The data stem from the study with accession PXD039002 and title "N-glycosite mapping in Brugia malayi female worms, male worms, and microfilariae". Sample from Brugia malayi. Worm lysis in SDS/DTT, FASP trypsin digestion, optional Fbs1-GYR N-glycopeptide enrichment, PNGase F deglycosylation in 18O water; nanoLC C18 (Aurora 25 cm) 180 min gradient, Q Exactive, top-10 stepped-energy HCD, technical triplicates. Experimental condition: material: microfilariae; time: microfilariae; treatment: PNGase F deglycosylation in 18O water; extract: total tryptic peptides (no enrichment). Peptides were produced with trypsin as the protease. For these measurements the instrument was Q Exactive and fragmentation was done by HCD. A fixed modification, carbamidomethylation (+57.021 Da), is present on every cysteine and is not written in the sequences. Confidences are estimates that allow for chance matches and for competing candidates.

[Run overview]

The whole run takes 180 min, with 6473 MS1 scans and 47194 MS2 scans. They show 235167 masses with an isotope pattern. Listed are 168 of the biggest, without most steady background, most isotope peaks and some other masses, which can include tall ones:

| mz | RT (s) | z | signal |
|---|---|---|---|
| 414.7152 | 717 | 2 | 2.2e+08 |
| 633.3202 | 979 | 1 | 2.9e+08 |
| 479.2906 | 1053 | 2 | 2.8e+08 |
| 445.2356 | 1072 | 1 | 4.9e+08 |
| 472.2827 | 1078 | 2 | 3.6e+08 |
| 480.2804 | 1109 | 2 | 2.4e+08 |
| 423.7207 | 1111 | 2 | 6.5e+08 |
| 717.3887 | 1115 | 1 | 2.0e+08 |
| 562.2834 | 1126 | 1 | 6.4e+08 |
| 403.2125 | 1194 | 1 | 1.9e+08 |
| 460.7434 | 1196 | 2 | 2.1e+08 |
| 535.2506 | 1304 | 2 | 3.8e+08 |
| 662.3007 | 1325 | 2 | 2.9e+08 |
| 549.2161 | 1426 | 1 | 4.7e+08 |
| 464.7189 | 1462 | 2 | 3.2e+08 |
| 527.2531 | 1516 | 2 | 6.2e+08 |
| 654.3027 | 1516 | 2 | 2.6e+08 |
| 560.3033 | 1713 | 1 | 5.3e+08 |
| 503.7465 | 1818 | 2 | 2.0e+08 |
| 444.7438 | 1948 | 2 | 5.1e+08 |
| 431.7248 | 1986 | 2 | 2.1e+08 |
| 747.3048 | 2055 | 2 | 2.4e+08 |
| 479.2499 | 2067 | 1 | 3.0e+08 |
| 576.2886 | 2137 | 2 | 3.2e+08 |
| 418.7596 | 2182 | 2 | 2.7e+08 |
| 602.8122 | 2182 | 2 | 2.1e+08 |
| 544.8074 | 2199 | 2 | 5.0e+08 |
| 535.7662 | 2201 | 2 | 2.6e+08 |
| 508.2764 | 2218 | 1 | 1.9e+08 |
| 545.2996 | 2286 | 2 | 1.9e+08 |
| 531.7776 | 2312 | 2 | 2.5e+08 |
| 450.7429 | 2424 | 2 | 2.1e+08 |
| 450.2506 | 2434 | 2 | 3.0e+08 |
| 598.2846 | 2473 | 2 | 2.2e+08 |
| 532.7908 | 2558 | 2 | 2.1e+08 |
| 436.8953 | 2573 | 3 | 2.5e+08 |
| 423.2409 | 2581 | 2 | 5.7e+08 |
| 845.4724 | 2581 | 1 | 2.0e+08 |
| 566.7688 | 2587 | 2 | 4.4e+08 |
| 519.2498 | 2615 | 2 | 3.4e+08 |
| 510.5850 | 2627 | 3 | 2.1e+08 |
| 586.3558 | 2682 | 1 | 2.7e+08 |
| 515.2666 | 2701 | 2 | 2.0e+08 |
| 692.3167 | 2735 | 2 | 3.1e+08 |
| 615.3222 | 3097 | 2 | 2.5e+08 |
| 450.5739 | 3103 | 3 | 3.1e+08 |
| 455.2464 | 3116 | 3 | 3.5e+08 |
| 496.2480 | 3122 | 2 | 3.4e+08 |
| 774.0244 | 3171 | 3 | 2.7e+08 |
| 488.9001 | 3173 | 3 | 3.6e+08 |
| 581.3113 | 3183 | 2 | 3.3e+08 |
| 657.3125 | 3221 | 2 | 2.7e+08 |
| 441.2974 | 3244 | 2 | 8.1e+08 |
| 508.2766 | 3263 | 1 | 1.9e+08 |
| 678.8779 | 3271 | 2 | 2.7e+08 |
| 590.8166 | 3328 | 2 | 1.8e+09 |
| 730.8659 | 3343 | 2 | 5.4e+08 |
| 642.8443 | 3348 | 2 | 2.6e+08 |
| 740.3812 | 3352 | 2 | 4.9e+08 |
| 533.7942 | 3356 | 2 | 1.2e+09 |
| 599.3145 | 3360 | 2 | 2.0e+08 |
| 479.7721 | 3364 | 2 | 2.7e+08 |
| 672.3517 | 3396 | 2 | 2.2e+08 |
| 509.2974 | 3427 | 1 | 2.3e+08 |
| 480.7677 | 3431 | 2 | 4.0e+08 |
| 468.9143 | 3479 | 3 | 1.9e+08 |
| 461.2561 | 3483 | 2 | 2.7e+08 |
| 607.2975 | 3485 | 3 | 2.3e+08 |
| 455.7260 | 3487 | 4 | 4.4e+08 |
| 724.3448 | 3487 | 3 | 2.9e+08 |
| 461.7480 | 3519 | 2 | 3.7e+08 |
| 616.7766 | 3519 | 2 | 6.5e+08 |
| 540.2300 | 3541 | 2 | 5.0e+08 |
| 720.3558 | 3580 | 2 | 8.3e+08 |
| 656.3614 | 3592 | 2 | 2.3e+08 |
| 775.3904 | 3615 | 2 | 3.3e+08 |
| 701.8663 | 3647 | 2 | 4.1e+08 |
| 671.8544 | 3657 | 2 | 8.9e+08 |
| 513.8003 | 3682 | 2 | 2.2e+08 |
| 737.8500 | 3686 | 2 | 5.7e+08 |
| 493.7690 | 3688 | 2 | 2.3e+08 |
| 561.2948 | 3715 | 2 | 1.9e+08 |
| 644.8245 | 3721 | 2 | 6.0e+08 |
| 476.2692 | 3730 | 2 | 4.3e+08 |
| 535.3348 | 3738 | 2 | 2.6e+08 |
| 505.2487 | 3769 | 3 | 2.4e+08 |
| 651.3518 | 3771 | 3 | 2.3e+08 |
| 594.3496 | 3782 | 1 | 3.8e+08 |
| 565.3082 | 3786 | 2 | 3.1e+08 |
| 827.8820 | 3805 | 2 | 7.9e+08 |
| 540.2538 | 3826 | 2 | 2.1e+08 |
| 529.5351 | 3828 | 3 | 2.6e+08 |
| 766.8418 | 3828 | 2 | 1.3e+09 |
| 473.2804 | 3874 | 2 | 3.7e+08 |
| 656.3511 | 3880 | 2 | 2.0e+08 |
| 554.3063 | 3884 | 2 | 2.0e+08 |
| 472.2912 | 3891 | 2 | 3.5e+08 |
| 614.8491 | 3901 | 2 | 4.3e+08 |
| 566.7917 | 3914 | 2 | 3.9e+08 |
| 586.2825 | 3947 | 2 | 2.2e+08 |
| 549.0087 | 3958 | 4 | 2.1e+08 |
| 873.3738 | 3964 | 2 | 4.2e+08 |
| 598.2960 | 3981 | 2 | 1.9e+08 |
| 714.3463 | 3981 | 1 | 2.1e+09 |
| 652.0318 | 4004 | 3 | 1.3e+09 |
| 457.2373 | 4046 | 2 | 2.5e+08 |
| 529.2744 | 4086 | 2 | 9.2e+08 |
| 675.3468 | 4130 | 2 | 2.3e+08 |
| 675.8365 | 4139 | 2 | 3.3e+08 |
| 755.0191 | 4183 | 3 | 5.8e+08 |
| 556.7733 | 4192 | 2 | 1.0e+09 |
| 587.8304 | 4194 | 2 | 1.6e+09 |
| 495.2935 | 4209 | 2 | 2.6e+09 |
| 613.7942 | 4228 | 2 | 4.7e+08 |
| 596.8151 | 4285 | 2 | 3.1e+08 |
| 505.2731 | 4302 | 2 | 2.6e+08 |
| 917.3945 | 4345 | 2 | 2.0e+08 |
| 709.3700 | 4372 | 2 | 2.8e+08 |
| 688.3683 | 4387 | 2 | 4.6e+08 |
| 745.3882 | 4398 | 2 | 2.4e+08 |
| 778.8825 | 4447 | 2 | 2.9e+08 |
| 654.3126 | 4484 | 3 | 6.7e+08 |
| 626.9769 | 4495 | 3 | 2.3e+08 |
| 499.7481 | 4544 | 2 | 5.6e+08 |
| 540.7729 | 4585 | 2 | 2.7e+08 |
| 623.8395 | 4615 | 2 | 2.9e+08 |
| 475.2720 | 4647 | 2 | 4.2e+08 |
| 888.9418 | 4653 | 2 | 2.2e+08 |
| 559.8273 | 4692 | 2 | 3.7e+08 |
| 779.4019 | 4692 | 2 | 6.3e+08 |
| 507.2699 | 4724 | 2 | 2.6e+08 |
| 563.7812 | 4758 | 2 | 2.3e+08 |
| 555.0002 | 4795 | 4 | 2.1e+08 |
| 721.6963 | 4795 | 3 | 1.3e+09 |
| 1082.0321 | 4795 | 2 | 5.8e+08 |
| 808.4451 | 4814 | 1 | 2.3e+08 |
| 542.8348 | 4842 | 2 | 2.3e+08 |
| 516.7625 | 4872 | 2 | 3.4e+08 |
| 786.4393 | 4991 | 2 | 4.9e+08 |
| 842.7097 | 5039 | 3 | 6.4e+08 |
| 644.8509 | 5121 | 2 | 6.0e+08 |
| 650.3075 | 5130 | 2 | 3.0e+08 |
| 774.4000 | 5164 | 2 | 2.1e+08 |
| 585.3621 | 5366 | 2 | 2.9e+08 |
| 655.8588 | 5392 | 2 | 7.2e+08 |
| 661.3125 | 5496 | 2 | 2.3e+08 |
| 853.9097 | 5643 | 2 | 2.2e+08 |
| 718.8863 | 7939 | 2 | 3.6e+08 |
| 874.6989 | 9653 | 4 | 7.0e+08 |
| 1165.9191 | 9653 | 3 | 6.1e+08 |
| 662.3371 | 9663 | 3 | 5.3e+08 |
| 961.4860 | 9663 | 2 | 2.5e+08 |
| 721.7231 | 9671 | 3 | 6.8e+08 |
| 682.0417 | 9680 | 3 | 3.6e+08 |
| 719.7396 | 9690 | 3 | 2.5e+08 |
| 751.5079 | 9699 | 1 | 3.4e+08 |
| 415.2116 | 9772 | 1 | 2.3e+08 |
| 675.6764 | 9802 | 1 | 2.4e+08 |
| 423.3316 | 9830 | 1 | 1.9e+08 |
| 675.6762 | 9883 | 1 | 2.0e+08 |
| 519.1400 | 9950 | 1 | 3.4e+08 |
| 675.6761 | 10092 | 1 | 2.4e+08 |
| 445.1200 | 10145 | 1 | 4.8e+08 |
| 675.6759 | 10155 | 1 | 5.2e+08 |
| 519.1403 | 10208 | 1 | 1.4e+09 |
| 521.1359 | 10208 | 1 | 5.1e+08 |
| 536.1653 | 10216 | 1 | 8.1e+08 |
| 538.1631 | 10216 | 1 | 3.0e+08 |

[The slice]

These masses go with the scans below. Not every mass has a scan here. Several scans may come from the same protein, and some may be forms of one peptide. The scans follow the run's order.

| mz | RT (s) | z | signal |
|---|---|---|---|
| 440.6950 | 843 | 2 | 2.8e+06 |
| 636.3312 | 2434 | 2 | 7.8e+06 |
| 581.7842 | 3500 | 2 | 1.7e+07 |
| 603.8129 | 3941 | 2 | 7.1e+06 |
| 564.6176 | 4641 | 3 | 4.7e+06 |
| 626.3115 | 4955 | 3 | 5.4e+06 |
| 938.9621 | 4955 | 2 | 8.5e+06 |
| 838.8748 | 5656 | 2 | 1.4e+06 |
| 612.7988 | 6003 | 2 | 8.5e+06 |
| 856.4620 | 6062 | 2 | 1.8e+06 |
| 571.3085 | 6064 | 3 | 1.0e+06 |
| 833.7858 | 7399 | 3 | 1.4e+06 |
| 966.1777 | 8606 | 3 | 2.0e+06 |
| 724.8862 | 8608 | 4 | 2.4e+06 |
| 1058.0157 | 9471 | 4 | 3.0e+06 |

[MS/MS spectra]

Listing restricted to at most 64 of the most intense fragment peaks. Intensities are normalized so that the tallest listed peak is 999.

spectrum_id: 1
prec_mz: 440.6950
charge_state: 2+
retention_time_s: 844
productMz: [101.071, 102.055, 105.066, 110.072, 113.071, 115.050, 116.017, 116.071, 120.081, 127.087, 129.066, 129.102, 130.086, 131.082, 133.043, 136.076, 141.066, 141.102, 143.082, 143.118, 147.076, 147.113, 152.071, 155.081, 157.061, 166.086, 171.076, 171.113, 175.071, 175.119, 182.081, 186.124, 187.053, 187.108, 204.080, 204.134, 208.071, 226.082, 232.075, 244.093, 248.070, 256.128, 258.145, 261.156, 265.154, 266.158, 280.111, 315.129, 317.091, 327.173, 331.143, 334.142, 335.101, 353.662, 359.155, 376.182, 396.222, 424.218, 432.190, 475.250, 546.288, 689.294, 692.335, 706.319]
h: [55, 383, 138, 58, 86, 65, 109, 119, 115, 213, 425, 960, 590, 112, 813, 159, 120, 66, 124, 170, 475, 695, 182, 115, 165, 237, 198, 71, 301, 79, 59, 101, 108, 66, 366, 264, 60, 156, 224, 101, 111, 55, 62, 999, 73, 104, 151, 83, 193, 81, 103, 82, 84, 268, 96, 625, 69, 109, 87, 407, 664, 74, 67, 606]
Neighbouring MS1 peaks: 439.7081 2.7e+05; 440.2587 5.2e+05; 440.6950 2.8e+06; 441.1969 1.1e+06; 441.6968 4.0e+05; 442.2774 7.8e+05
Identified fragments:
y1: 147.113
y2: 204.134
y3: 261.156
y4: 376.182
y5: 475.250
y6: 546.288
y7: 706.319
y7++: 353.662
b2: 175.071
b3: 335.101
y1-H2O: 129.102
y1-NH3: 130.086
y2-H2O: 186.124
y2-NH3: 187.108
y4-NH3: 359.155
y7-NH3: 689.294
b2-H2O: 157.061
b3-H2O: 317.091
a2: 147.076
internal GG: 115.050
internal AV-CO: 143.118
internal AV: 171.113
internal CA-CO: 204.080
internal CA: 232.075
internal SC: 248.070
internal CAV: 331.143
imm. C(cam): 133.043
Match: SSCAVDGGK (prob. 99%)

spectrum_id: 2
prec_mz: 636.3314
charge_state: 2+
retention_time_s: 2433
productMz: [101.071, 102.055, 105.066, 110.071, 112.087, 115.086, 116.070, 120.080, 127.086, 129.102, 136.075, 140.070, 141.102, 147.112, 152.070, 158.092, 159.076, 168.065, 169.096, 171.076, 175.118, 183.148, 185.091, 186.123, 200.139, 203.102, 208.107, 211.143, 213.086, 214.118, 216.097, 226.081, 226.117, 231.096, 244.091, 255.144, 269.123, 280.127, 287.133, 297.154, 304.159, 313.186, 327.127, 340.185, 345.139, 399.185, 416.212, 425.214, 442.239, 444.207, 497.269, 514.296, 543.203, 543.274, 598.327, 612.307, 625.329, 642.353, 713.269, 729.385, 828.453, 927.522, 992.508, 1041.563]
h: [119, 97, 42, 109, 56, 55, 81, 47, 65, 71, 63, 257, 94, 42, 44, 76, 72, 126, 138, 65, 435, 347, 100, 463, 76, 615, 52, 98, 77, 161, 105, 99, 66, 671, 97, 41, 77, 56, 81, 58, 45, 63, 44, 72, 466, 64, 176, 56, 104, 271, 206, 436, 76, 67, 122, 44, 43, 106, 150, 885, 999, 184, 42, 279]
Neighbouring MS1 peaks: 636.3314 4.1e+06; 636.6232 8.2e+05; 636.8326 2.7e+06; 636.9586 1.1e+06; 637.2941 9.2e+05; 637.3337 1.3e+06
Identified fragments:
y1: 175.118
y2: 304.159
y4: 514.296
y5: 642.353
y6: 729.385
y7: 828.453
y8: 927.522
y9: 1041.563
b2: 231.096
b3: 345.139
b4: 444.207
b5: 543.274
y1-NH3: 158.092
y2-NH3: 287.133
y4-NH3: 497.269
y5-NH3: 625.329
b2-H2O: 213.086
b3-H2O: 327.127
a2: 203.102
a4: 416.212
internal PI-CO: 183.148
internal NV-CO: 186.123
internal PI: 211.143
internal NV: 214.118
internal SQ: 216.097
internal EN-H2O: 226.081
internal QP: 226.117
internal EN: 244.091
internal NVV: 313.186
internal PIE: 340.185
imm. Q: 101.071
imm. E: 102.055
imm. R-NH3: 112.087
Match: TENVVSQPIER (prob. 99%)

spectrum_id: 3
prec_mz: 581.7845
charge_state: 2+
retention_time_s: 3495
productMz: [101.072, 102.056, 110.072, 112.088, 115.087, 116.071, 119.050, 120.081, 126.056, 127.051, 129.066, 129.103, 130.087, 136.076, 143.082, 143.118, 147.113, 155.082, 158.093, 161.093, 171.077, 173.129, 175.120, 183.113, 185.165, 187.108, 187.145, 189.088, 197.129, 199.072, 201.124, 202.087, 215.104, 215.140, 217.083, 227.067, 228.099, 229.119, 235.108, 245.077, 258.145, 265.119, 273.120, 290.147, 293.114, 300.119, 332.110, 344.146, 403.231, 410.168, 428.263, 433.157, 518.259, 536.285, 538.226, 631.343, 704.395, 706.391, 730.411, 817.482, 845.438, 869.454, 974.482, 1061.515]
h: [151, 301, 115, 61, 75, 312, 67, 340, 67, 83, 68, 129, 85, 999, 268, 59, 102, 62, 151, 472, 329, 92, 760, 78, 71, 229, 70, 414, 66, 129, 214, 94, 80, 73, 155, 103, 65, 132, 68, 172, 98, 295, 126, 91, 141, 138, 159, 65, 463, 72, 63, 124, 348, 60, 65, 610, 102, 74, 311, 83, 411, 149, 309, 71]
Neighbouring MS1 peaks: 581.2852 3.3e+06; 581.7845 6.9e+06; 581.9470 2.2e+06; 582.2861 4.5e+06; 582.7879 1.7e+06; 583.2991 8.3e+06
Identified fragments:
y1: 175.120
y2: 290.147
y3: 403.231
y4: 518.259
y5: 631.343
y6: 730.411
y7: 845.438
y8: 974.482
y9: 1061.515
b2: 189.088
b4: 433.157
y1-NH3: 158.093
y2-NH3: 273.120
b2-H2O: 171.077
b3-H2O: 300.119
a2: 161.093
internal DV-CO: 187.108
internal SE-H2O: 199.072
internal LD-CO: 201.124
internal DV: 215.104
internal SE: 217.083
internal ED-H2O: 227.067
internal LD: 229.119
internal ED: 245.077
internal SED: 332.110
internal EDV: 344.146
imm. E: 102.056
imm. R-NH3: 112.088
Match: TSEDVLDLDR (prob. 99%)

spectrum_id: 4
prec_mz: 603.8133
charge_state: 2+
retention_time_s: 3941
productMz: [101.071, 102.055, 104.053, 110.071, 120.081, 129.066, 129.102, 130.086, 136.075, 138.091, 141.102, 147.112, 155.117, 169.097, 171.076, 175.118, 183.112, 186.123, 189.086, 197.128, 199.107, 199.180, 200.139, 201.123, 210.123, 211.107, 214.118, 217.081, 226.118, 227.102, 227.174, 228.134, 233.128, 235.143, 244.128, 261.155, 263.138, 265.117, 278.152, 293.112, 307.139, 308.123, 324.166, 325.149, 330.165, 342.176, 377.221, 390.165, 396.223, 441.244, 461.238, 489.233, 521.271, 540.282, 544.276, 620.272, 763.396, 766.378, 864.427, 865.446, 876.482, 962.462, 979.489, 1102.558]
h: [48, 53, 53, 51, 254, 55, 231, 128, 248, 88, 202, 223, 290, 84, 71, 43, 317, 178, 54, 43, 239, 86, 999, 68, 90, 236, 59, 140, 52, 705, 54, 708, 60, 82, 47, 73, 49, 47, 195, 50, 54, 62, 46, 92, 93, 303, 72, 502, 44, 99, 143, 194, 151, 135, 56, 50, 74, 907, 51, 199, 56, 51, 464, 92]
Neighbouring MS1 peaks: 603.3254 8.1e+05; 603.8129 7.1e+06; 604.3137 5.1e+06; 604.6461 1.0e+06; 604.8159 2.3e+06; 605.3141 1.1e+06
Identified fragments:
y1: 147.112
y2: 278.152
y3: 377.221
y4: 540.282
y6: 766.378
y7: 865.446
y8: 979.489
b2: 228.134
b3: 342.176
b4: 441.244
y1-H2O: 129.102
y1-NH3: 130.086
y8-NH3: 962.462
b2-H2O: 210.123
b2-NH3: 211.107
b3-H2O: 324.166
b3-NH3: 325.149
b5-NH3: 521.271
a2: 200.139
internal NV-CO: 186.123
internal VP: 197.128
internal PE-CO: 199.107
internal NV: 214.118
internal PE: 227.102
internal YV-CO: 235.143
internal YV: 263.138
internal EY-CO: 265.117
internal EY: 293.112
internal PEY: 390.165
internal VPEY: 489.233
internal PEYVM: 620.272
imm. E: 102.055
imm. M: 104.053
imm. Y: 136.075
Match: NLNVPEYVMK (prob. 99%)

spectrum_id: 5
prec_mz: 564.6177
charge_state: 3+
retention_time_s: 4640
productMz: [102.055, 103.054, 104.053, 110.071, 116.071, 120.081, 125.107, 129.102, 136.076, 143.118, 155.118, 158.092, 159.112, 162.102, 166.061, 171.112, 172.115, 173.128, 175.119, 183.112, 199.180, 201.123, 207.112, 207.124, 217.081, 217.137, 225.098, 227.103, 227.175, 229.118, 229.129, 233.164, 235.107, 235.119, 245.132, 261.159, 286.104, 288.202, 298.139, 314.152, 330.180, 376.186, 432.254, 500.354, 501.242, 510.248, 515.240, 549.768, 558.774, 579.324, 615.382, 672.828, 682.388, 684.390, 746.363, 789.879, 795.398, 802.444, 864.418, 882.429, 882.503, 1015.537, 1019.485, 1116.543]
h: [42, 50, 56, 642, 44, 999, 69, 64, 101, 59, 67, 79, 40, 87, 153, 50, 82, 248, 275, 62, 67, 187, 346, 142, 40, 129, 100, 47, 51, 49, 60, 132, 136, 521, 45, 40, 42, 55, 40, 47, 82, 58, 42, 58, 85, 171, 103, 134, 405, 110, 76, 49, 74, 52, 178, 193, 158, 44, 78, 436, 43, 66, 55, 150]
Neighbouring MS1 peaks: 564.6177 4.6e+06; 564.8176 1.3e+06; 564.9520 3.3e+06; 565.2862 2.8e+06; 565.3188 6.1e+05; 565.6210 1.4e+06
Identified fragments:
y1: 175.119
y4: 432.254
y5: 579.324
y7: 795.398
y8: 882.429
y9: 1019.485
y9++: 510.248
y10: 1116.543
y10++: 558.774
y12++: 672.828
y13++: 746.363
y14++: 789.879
b2: 201.123
y1-NH3: 158.092
y2-NH3: 229.129
y8-H2O: 864.418
y9-H2O++: 501.242
y10-H2O++: 549.768
b2-H2O: 183.112
b3-H2O: 330.180
a2: 173.128
internal VA-CO: 143.118
internal VA: 171.112
internal SF-CO: 207.112
internal PH-CO: 207.124
internal SE: 217.081
internal HS: 225.098
internal LD: 229.118
internal FL-CO: 233.164
internal SF: 235.107
internal PH: 235.119
internal FL: 261.159
internal FLD: 376.186
imm. E: 102.055
imm. H: 110.071
imm. F: 120.081
Match: LSFLDPHSSEFSVAR (prob. 99%)

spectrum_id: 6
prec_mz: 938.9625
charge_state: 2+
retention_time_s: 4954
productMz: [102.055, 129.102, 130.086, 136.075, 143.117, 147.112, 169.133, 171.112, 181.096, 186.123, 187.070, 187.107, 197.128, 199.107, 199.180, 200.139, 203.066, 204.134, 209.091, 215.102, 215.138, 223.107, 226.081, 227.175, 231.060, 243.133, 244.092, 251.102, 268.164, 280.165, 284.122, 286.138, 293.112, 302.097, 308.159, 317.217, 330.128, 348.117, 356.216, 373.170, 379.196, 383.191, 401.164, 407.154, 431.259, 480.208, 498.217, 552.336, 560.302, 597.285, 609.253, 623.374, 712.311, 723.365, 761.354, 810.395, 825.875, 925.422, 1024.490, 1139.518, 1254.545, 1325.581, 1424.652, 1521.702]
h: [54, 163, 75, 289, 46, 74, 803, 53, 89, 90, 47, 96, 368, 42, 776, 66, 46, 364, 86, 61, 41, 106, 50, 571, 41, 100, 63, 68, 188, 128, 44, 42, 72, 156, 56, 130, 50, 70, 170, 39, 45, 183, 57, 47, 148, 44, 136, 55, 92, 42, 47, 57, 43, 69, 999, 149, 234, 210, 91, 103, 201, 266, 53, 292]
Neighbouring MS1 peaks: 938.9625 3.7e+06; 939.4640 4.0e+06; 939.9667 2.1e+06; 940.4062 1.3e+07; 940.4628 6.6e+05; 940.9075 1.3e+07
Identified fragments:
y1: 147.112
y2: 204.134
y3: 317.217
y4: 431.259
y5: 560.302
y6: 723.365
y7: 810.395
y8: 925.422
y9: 1024.490
y10: 1139.518
y11: 1254.545
y12: 1325.581
y13: 1424.652
y14: 1521.702
y14++: 761.354
y15++: 825.875
b2: 227.175
b3: 356.216
b5: 552.336
b6: 623.374
y1-H2O: 129.102
y1-NH3: 130.086
y2-H2O: 186.123
y2-NH3: 187.107
a2: 199.180
internal VA-CO: 143.117
internal PV-CO: 169.133
internal VA: 171.112
internal AD: 187.070
internal PV: 197.128
internal DS: 203.066
internal DV: 215.102
internal LE-CO: 215.138
internal SY-CO: 223.107
internal EN-H2O: 226.081
internal DD: 231.060
internal LE: 243.133
internal EN: 244.092
internal SY: 251.102
internal PVA: 268.164
internal VAD: 286.138
internal YE: 293.112
internal ADD: 302.097
internal DDV: 330.128
internal PVAD: 383.191
internal VADD: 401.164
internal YEN: 407.154
internal PVADD: 498.217
internal PVADDV: 597.285
imm. E: 102.055
imm. Y: 136.075
Match: ILEPVADDVDSYENIGK (prob. 99%)

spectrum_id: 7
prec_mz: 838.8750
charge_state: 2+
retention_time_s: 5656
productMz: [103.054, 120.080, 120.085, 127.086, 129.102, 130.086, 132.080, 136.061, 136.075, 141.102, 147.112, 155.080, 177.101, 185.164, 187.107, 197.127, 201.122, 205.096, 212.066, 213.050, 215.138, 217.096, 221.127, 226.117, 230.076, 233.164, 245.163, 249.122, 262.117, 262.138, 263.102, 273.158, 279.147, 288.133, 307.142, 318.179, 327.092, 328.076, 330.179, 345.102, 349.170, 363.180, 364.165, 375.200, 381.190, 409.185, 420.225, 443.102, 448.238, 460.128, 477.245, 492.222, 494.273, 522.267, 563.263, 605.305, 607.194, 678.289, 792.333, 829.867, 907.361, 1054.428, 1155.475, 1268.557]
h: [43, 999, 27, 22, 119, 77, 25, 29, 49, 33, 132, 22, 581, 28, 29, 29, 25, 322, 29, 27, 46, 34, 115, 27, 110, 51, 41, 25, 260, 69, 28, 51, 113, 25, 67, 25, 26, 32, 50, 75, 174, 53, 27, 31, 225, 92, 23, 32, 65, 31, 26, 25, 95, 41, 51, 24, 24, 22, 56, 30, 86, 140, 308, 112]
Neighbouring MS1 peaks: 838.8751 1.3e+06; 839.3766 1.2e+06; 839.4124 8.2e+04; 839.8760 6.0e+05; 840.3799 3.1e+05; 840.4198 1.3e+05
Identified fragments:
y1: 147.112
y2: 262.138
y3: 349.170
y4: 448.238
y5: 563.263
y6: 678.289
y7: 792.333
y8: 907.361
y9: 1054.428
y10: 1155.475
y11: 1268.557
b2: 205.096
b3: 262.117
b4: 409.185
b5: 522.267
y1-H2O: 129.102
y1-NH3: 130.086
b6-H2O: 605.305
a2: 177.101
a4: 381.190
a5: 494.273
precursor-H2O++: 829.867
internal VS: 187.107
internal IT-H2O: 197.127
internal IT: 215.138
internal TF-CO: 221.127
internal DN: 230.076
internal TF: 249.122
internal FD: 263.102
internal GFI: 318.179
internal DND: 345.102
internal DNDD: 460.128
imm. F: 120.080
Match: GFGFITFDNDDVSDK (prob. 99%)

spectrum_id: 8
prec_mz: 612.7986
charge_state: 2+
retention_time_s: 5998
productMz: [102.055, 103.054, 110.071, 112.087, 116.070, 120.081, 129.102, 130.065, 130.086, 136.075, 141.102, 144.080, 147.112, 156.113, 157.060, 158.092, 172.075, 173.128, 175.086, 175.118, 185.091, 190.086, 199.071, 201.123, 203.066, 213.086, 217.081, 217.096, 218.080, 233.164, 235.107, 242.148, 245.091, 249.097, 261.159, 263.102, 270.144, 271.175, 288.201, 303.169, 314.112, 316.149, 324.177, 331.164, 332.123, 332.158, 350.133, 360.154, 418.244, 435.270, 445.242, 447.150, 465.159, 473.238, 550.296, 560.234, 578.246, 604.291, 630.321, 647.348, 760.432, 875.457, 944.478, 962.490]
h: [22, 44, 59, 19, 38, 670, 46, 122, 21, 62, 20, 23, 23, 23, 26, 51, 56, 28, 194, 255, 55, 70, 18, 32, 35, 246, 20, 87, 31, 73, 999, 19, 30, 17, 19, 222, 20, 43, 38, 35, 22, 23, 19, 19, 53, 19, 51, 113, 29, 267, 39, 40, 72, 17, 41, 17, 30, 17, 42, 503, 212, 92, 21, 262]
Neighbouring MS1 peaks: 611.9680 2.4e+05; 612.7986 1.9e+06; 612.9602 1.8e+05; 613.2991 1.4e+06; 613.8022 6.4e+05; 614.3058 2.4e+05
Identified fragments:
y1: 175.118
y2: 288.201
y3: 435.270
y4: 550.296
y5: 647.348
y5++: 324.177
y6: 760.432
y7: 875.457
y8: 962.490
b2: 263.102
b3: 350.133
b4: 465.159
b5: 578.246
y1-NH3: 158.092
y2-NH3: 271.175
y3-NH3: 418.244
y5-NH3: 630.321
y8-H2O: 944.478
y8-NH3++: 473.238
b2-H2O: 245.091
b3-H2O: 332.123
b4-H2O: 447.150
b5-H2O: 560.234
a2: 235.107
internal PD-CO: 185.091
internal SD: 203.066
internal PD: 213.086
internal FI-CO: 233.164
internal FI: 261.159
internal SDL: 316.149
internal PDF: 360.154
imm. R-NH3: 112.087
imm. F: 120.081
Match: DFSDLPDFIR (prob. 99%)

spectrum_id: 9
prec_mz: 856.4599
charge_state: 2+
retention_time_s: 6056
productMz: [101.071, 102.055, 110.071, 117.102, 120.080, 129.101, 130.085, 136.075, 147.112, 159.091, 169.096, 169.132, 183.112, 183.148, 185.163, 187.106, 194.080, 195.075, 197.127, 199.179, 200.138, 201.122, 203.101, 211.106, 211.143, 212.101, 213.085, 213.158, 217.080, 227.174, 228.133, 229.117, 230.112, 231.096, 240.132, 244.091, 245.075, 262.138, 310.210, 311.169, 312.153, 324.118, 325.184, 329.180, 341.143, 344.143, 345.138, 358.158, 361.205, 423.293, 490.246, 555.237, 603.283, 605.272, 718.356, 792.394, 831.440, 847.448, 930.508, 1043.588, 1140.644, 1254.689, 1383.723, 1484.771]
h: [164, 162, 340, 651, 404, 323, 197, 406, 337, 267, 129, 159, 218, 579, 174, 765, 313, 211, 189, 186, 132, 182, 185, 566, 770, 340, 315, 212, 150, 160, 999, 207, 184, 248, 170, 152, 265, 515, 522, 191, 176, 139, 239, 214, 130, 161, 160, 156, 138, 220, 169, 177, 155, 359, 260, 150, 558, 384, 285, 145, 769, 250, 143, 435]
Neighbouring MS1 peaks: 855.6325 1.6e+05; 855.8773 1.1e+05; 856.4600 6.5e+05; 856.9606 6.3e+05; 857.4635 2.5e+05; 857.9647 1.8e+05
Identified fragments:
y1: 147.112
y2: 262.138
y3: 361.205
y4: 490.246
y5: 605.272
y6: 718.356
y7: 831.440
y8: 930.508
y9: 1043.588
y10: 1140.644
y11: 1254.689
y12: 1383.723
y13: 1484.771
b2: 228.133
b3: 329.180
y1-H2O: 129.101
y1-NH3: 130.085
b2-NH3: 211.106
b3-H2O: 311.169
b3-NH3: 312.153
b5-NH3: 555.237
a2: 200.138
precursor-H2O++: 847.448
internal PLV: 310.210
internal NPL: 325.184
internal ENP: 341.143
internal DEV: 344.143
internal TEN: 345.138
internal IDE: 358.158
internal PLVL: 423.293
imm. Q: 101.071
imm. E: 102.055
Match: VQTENPLVLIDEVDK (prob. 99%)

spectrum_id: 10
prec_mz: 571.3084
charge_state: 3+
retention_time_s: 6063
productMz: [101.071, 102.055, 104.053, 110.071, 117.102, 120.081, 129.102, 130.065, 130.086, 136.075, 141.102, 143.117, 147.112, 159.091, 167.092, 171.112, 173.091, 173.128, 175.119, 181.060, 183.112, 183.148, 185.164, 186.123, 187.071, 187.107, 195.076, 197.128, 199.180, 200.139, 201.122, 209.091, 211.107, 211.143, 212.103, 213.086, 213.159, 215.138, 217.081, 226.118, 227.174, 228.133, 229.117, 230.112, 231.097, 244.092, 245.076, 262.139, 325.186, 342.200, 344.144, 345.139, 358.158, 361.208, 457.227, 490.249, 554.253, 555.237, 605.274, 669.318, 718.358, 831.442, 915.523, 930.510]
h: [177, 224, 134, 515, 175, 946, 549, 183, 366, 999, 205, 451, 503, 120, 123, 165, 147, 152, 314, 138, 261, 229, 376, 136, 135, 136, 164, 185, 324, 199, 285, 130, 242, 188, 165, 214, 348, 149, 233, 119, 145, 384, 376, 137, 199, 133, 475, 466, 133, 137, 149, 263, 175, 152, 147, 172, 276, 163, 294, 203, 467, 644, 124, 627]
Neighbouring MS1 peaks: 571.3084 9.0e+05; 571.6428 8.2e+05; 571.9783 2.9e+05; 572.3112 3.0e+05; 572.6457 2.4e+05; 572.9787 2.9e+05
Same neutral mass as scan 9, at another charge and at about the same time. The peaks in common include that scan's y1, y2, y3, y4, y5, y6, y7 and y8.
Identified fragments:
y1: 147.112
y2: 262.139
y3: 361.208
y4: 490.249
y5: 605.274
y6: 718.358
y7: 831.442
y8: 930.510
b2: 228.133
b6: 669.318
y1-H2O: 129.102
y1-NH3: 130.086
b2-NH3: 211.107
b5-H2O: 554.253
b5-NH3: 555.237
a2: 200.139
internal NPL: 325.186
internal LID: 342.200
internal DEV: 344.144
internal TEN: 345.139
internal IDE: 358.158
internal IDEV: 457.227
imm. Q: 101.071
imm. E: 102.055
Match: VQTENPLVLIDEVDK (prob. 99%)

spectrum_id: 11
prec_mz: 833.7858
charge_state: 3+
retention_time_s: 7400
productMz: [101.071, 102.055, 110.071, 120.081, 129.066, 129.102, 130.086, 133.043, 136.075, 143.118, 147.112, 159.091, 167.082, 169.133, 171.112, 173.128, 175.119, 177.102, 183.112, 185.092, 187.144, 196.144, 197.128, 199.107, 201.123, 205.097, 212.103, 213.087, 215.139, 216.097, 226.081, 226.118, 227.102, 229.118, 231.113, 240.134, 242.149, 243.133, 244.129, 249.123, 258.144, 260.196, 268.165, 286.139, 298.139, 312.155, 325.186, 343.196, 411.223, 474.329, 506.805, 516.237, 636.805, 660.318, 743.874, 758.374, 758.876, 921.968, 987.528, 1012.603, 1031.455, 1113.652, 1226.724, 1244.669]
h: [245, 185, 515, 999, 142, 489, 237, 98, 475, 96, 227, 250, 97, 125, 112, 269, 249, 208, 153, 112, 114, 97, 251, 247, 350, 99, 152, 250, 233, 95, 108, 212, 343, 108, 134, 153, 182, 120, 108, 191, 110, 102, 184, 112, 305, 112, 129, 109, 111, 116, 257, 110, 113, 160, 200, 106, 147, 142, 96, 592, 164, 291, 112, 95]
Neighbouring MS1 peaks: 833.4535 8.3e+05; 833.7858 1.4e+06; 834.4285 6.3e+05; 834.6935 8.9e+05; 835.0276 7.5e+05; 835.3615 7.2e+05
Identified fragments:
y1: 147.112
y2: 260.196
y3++: 187.144
y4: 474.329
y9: 1012.603
y9++: 506.805
y10: 1113.652
y11: 1226.724
b2: 244.129
b6: 660.318
b9: 1031.455
b9++: 516.237
b11++: 636.805
b13++: 743.874
y1-H2O: 129.102
y1-NH3: 130.086
b2-H2O: 226.118
b2-NH3: 227.102
internal PEA: 298.139
internal QIT-H2O: 325.186
internal QIT: 343.196
internal PEAL: 411.223
imm. Q: 101.071
imm. E: 102.055
Match: KDSSLEENQLQITPEALQTLIK selected as M+1 (prob. 90%)

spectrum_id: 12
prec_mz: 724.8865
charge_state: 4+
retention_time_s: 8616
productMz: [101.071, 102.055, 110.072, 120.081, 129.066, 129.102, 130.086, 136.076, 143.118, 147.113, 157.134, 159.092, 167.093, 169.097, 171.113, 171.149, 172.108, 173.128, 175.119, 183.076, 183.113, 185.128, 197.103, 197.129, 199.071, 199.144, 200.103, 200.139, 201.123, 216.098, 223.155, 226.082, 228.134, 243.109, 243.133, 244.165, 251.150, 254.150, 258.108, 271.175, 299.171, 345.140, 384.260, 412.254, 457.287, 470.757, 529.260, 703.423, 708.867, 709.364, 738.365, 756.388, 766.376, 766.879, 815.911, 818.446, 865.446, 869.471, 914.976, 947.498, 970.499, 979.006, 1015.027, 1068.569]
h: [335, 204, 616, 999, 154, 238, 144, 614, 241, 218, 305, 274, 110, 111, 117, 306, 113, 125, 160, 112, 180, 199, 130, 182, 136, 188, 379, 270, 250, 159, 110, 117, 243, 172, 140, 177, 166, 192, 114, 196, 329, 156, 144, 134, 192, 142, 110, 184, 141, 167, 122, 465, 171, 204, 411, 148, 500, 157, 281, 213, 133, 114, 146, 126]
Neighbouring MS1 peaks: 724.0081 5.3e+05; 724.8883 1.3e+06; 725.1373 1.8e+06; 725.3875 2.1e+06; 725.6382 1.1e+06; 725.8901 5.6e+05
Identified fragments:
y1: 147.113
y2: 244.165
y4: 457.287
y6: 703.423
y7: 818.446
y8: 947.498
y12++: 708.867
y13++: 766.376
y14++: 815.911
y15++: 865.446
y16++: 914.976
y17++: 979.006
b2: 185.128
b4: 299.171
b5: 412.254
b8: 756.388
b9: 869.471
b11: 1068.569
y1-H2O: 129.102
y1-NH3: 130.086
y17-NH3++: 970.499
a2: 157.134
a4: 271.175
a5: 384.260
internal AG: 129.066
internal GI-CO: 143.118
internal GI: 171.113
internal VV-CO: 171.149
internal AQ-CO: 172.108
internal IS-CO: 173.128
internal IS-H2O: 183.113
internal VV: 199.144
internal AQ: 200.103
internal QV-CO: 200.139
internal IS: 201.123
internal SQ: 216.098
internal QV: 228.134
internal NQ: 243.109
internal EI: 243.133
internal QE: 258.108
internal SQE: 345.140
imm. Q: 101.071
imm. E: 102.055
imm. F: 120.081
y12++ isotope: 709.364
y13++ isotope: 766.879
Match: IAGGISQEIAQVVVDNQNIEDFVGRPK (prob. 99%)

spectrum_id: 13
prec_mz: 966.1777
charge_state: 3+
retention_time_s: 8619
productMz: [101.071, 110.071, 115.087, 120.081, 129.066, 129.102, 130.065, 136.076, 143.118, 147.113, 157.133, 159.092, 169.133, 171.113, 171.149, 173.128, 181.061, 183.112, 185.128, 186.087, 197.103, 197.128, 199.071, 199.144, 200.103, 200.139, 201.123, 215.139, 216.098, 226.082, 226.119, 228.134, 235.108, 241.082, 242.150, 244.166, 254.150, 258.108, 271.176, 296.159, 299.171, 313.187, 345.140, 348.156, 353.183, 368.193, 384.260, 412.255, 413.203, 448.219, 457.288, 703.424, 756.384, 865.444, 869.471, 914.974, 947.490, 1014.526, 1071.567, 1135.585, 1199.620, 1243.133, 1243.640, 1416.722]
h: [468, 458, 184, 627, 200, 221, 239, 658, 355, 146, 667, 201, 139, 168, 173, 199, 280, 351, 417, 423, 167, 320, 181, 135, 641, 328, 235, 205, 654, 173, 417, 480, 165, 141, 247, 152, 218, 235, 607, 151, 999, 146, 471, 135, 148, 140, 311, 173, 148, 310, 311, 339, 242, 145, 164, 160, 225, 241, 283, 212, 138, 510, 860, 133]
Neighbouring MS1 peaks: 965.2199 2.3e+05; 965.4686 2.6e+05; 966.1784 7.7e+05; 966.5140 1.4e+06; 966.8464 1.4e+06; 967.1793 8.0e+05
Same neutral mass as scan 12, in a different charge state and at about the same time. Recurring here: scan 12's b9, y1, y2, y4, y6, y8, y15++ and y16++.
Identified fragments:
y1: 147.113
y2: 244.166
y4: 457.288
y6: 703.424
y8: 947.490
y12: 1416.722
y15++: 865.444
y16++: 914.974
y18++: 1014.526
y20++: 1135.585
y21++: 1199.620
y22++: 1243.133
b2: 185.128
b3: 242.150
b4: 299.171
b5: 412.255
b8: 756.384
b9: 869.471
y1-H2O: 129.102
a2: 157.133
a4: 271.176
a5: 384.260
internal AGG: 186.087
internal GGI: 228.134
internal IAQ: 313.187
internal SQE: 345.140
imm. Q: 101.071
imm. F: 120.081
y22++ isotope: 1243.640
Match: IAGGISQEIAQVVVDNQNIEDFVGRPK (prob. 99%)

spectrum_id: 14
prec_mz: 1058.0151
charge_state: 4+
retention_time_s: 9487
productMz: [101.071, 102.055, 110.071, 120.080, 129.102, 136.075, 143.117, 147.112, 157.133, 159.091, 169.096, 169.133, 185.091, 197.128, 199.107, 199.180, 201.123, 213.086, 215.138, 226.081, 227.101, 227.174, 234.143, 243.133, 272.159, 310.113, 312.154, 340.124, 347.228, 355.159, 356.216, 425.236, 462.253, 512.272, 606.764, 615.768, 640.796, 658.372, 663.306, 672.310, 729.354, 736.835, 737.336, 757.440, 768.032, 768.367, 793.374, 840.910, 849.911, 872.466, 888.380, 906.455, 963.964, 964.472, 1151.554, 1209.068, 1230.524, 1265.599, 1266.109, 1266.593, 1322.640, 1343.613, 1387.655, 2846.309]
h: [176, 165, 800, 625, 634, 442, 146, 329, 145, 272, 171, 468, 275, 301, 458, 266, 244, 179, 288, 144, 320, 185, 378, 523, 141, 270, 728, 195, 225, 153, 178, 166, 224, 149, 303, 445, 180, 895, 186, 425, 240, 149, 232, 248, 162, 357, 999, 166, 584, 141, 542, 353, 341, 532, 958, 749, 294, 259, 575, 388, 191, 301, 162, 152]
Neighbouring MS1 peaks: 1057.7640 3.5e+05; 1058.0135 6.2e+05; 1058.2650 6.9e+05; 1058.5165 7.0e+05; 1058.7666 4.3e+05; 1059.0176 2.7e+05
Identified fragments:
y1: 147.112
y2: 234.143
y3: 347.228
y4: 462.253
y6: 658.372
y7: 757.440
y8: 872.466
y20++: 1151.554
y20+++: 768.032
y21++: 1209.068
y22++: 1265.599
b9: 888.380
b13: 1230.524
b13++: 615.768
b14: 1343.613
b14++: 672.310
b16++: 793.374
b17++: 849.911
b18++: 906.455
b19++: 963.964
y1-H2O: 129.102
y5-H2O++: 272.159
b13-H2O++: 606.764
b14-H2O++: 663.306
b17-H2O++: 840.910
a2: 143.117
internal VP-CO: 169.133
internal PS: 185.091
internal VP: 197.128
internal PE-CO: 199.107
internal LL-CO: 199.180
internal LS: 201.123
internal DP: 213.086
internal LE-CO: 215.138
internal PE: 227.101
internal LL: 227.174
internal LE: 243.133
internal HGD: 310.113
internal DVP: 312.154
internal SDH: 340.124
internal PEQ: 355.159
internal LLE: 356.216
internal LDVP: 425.236
internal PVDLS: 512.272
imm. Q: 101.071
imm. E: 102.055
imm. H: 110.071
imm. F: 120.080
imm. Y: 136.075
y20+++ isotope: 768.367
b19++ isotope: 964.472
y22++ isotope: 1266.109
Match: IGGTSYHGDPSSALLELLDPEQNTNFSDHFLDVPVDLSK selected as M+1 (prob. 90%)

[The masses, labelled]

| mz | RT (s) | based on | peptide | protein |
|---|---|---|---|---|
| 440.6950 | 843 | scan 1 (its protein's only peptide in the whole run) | SSCAVDGGK | Bma-fitm-2 (rests on one peptide) |
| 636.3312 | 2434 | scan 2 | TENVVSQPIER | Bma-lonp-1 |
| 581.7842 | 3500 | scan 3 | TSEDVLDLDR | Bma-lonp-1 |
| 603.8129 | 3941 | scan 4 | NLNVPEYVMK | Bma-lonp-1 |
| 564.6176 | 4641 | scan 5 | LSFLDPHSSEFSVAR | Bma-lonp-1 |
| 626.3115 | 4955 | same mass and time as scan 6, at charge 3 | ILEPVADDVDSYENIGK | Bma-lonp-1 |
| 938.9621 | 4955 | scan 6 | ILEPVADDVDSYENIGK | Bma-lonp-1 |
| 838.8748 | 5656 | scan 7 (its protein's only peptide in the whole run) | GFGFITFDNDDVSDK | Bma-msi-1 (rests on one peptide) |
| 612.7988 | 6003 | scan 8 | DFSDLPDFIR | Bma-lonp-1 |
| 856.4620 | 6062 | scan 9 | VQTENPLVLIDEVDK | Bma-lonp-1 |
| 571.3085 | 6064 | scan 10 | VQTENPLVLIDEVDK | Bma-lonp-1 |
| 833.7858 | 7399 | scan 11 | KDSSLEENQLQITPEALQTLIK selected as M+1 | Bma-lonp-1 |
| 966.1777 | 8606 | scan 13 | IAGGISQEIAQVVVDNQNIEDFVGRPK | Bma-lonp-1 |
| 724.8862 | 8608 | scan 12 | IAGGISQEIAQVVVDNQNIEDFVGRPK | Bma-lonp-1 |
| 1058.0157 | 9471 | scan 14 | IGGTSYHGDPSSALLELLDPEQNTNFSDHFLDVPVDLSK selected as M+1 | Bma-lonp-1 |

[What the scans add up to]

- Scans 2, 3, 4, 5, 6, 8, 9, 10, 11, 12, 13 and 14: 10 peptides of Lon protease homolog, mitochondrial (Bma-lonp-1, A0A0K0IZJ4). These scans cover residues 209-225, 260-270, 412-421, 430-444, 458-467, 565-618, 666-687, 713-739 and 936-945 of its 966 residues.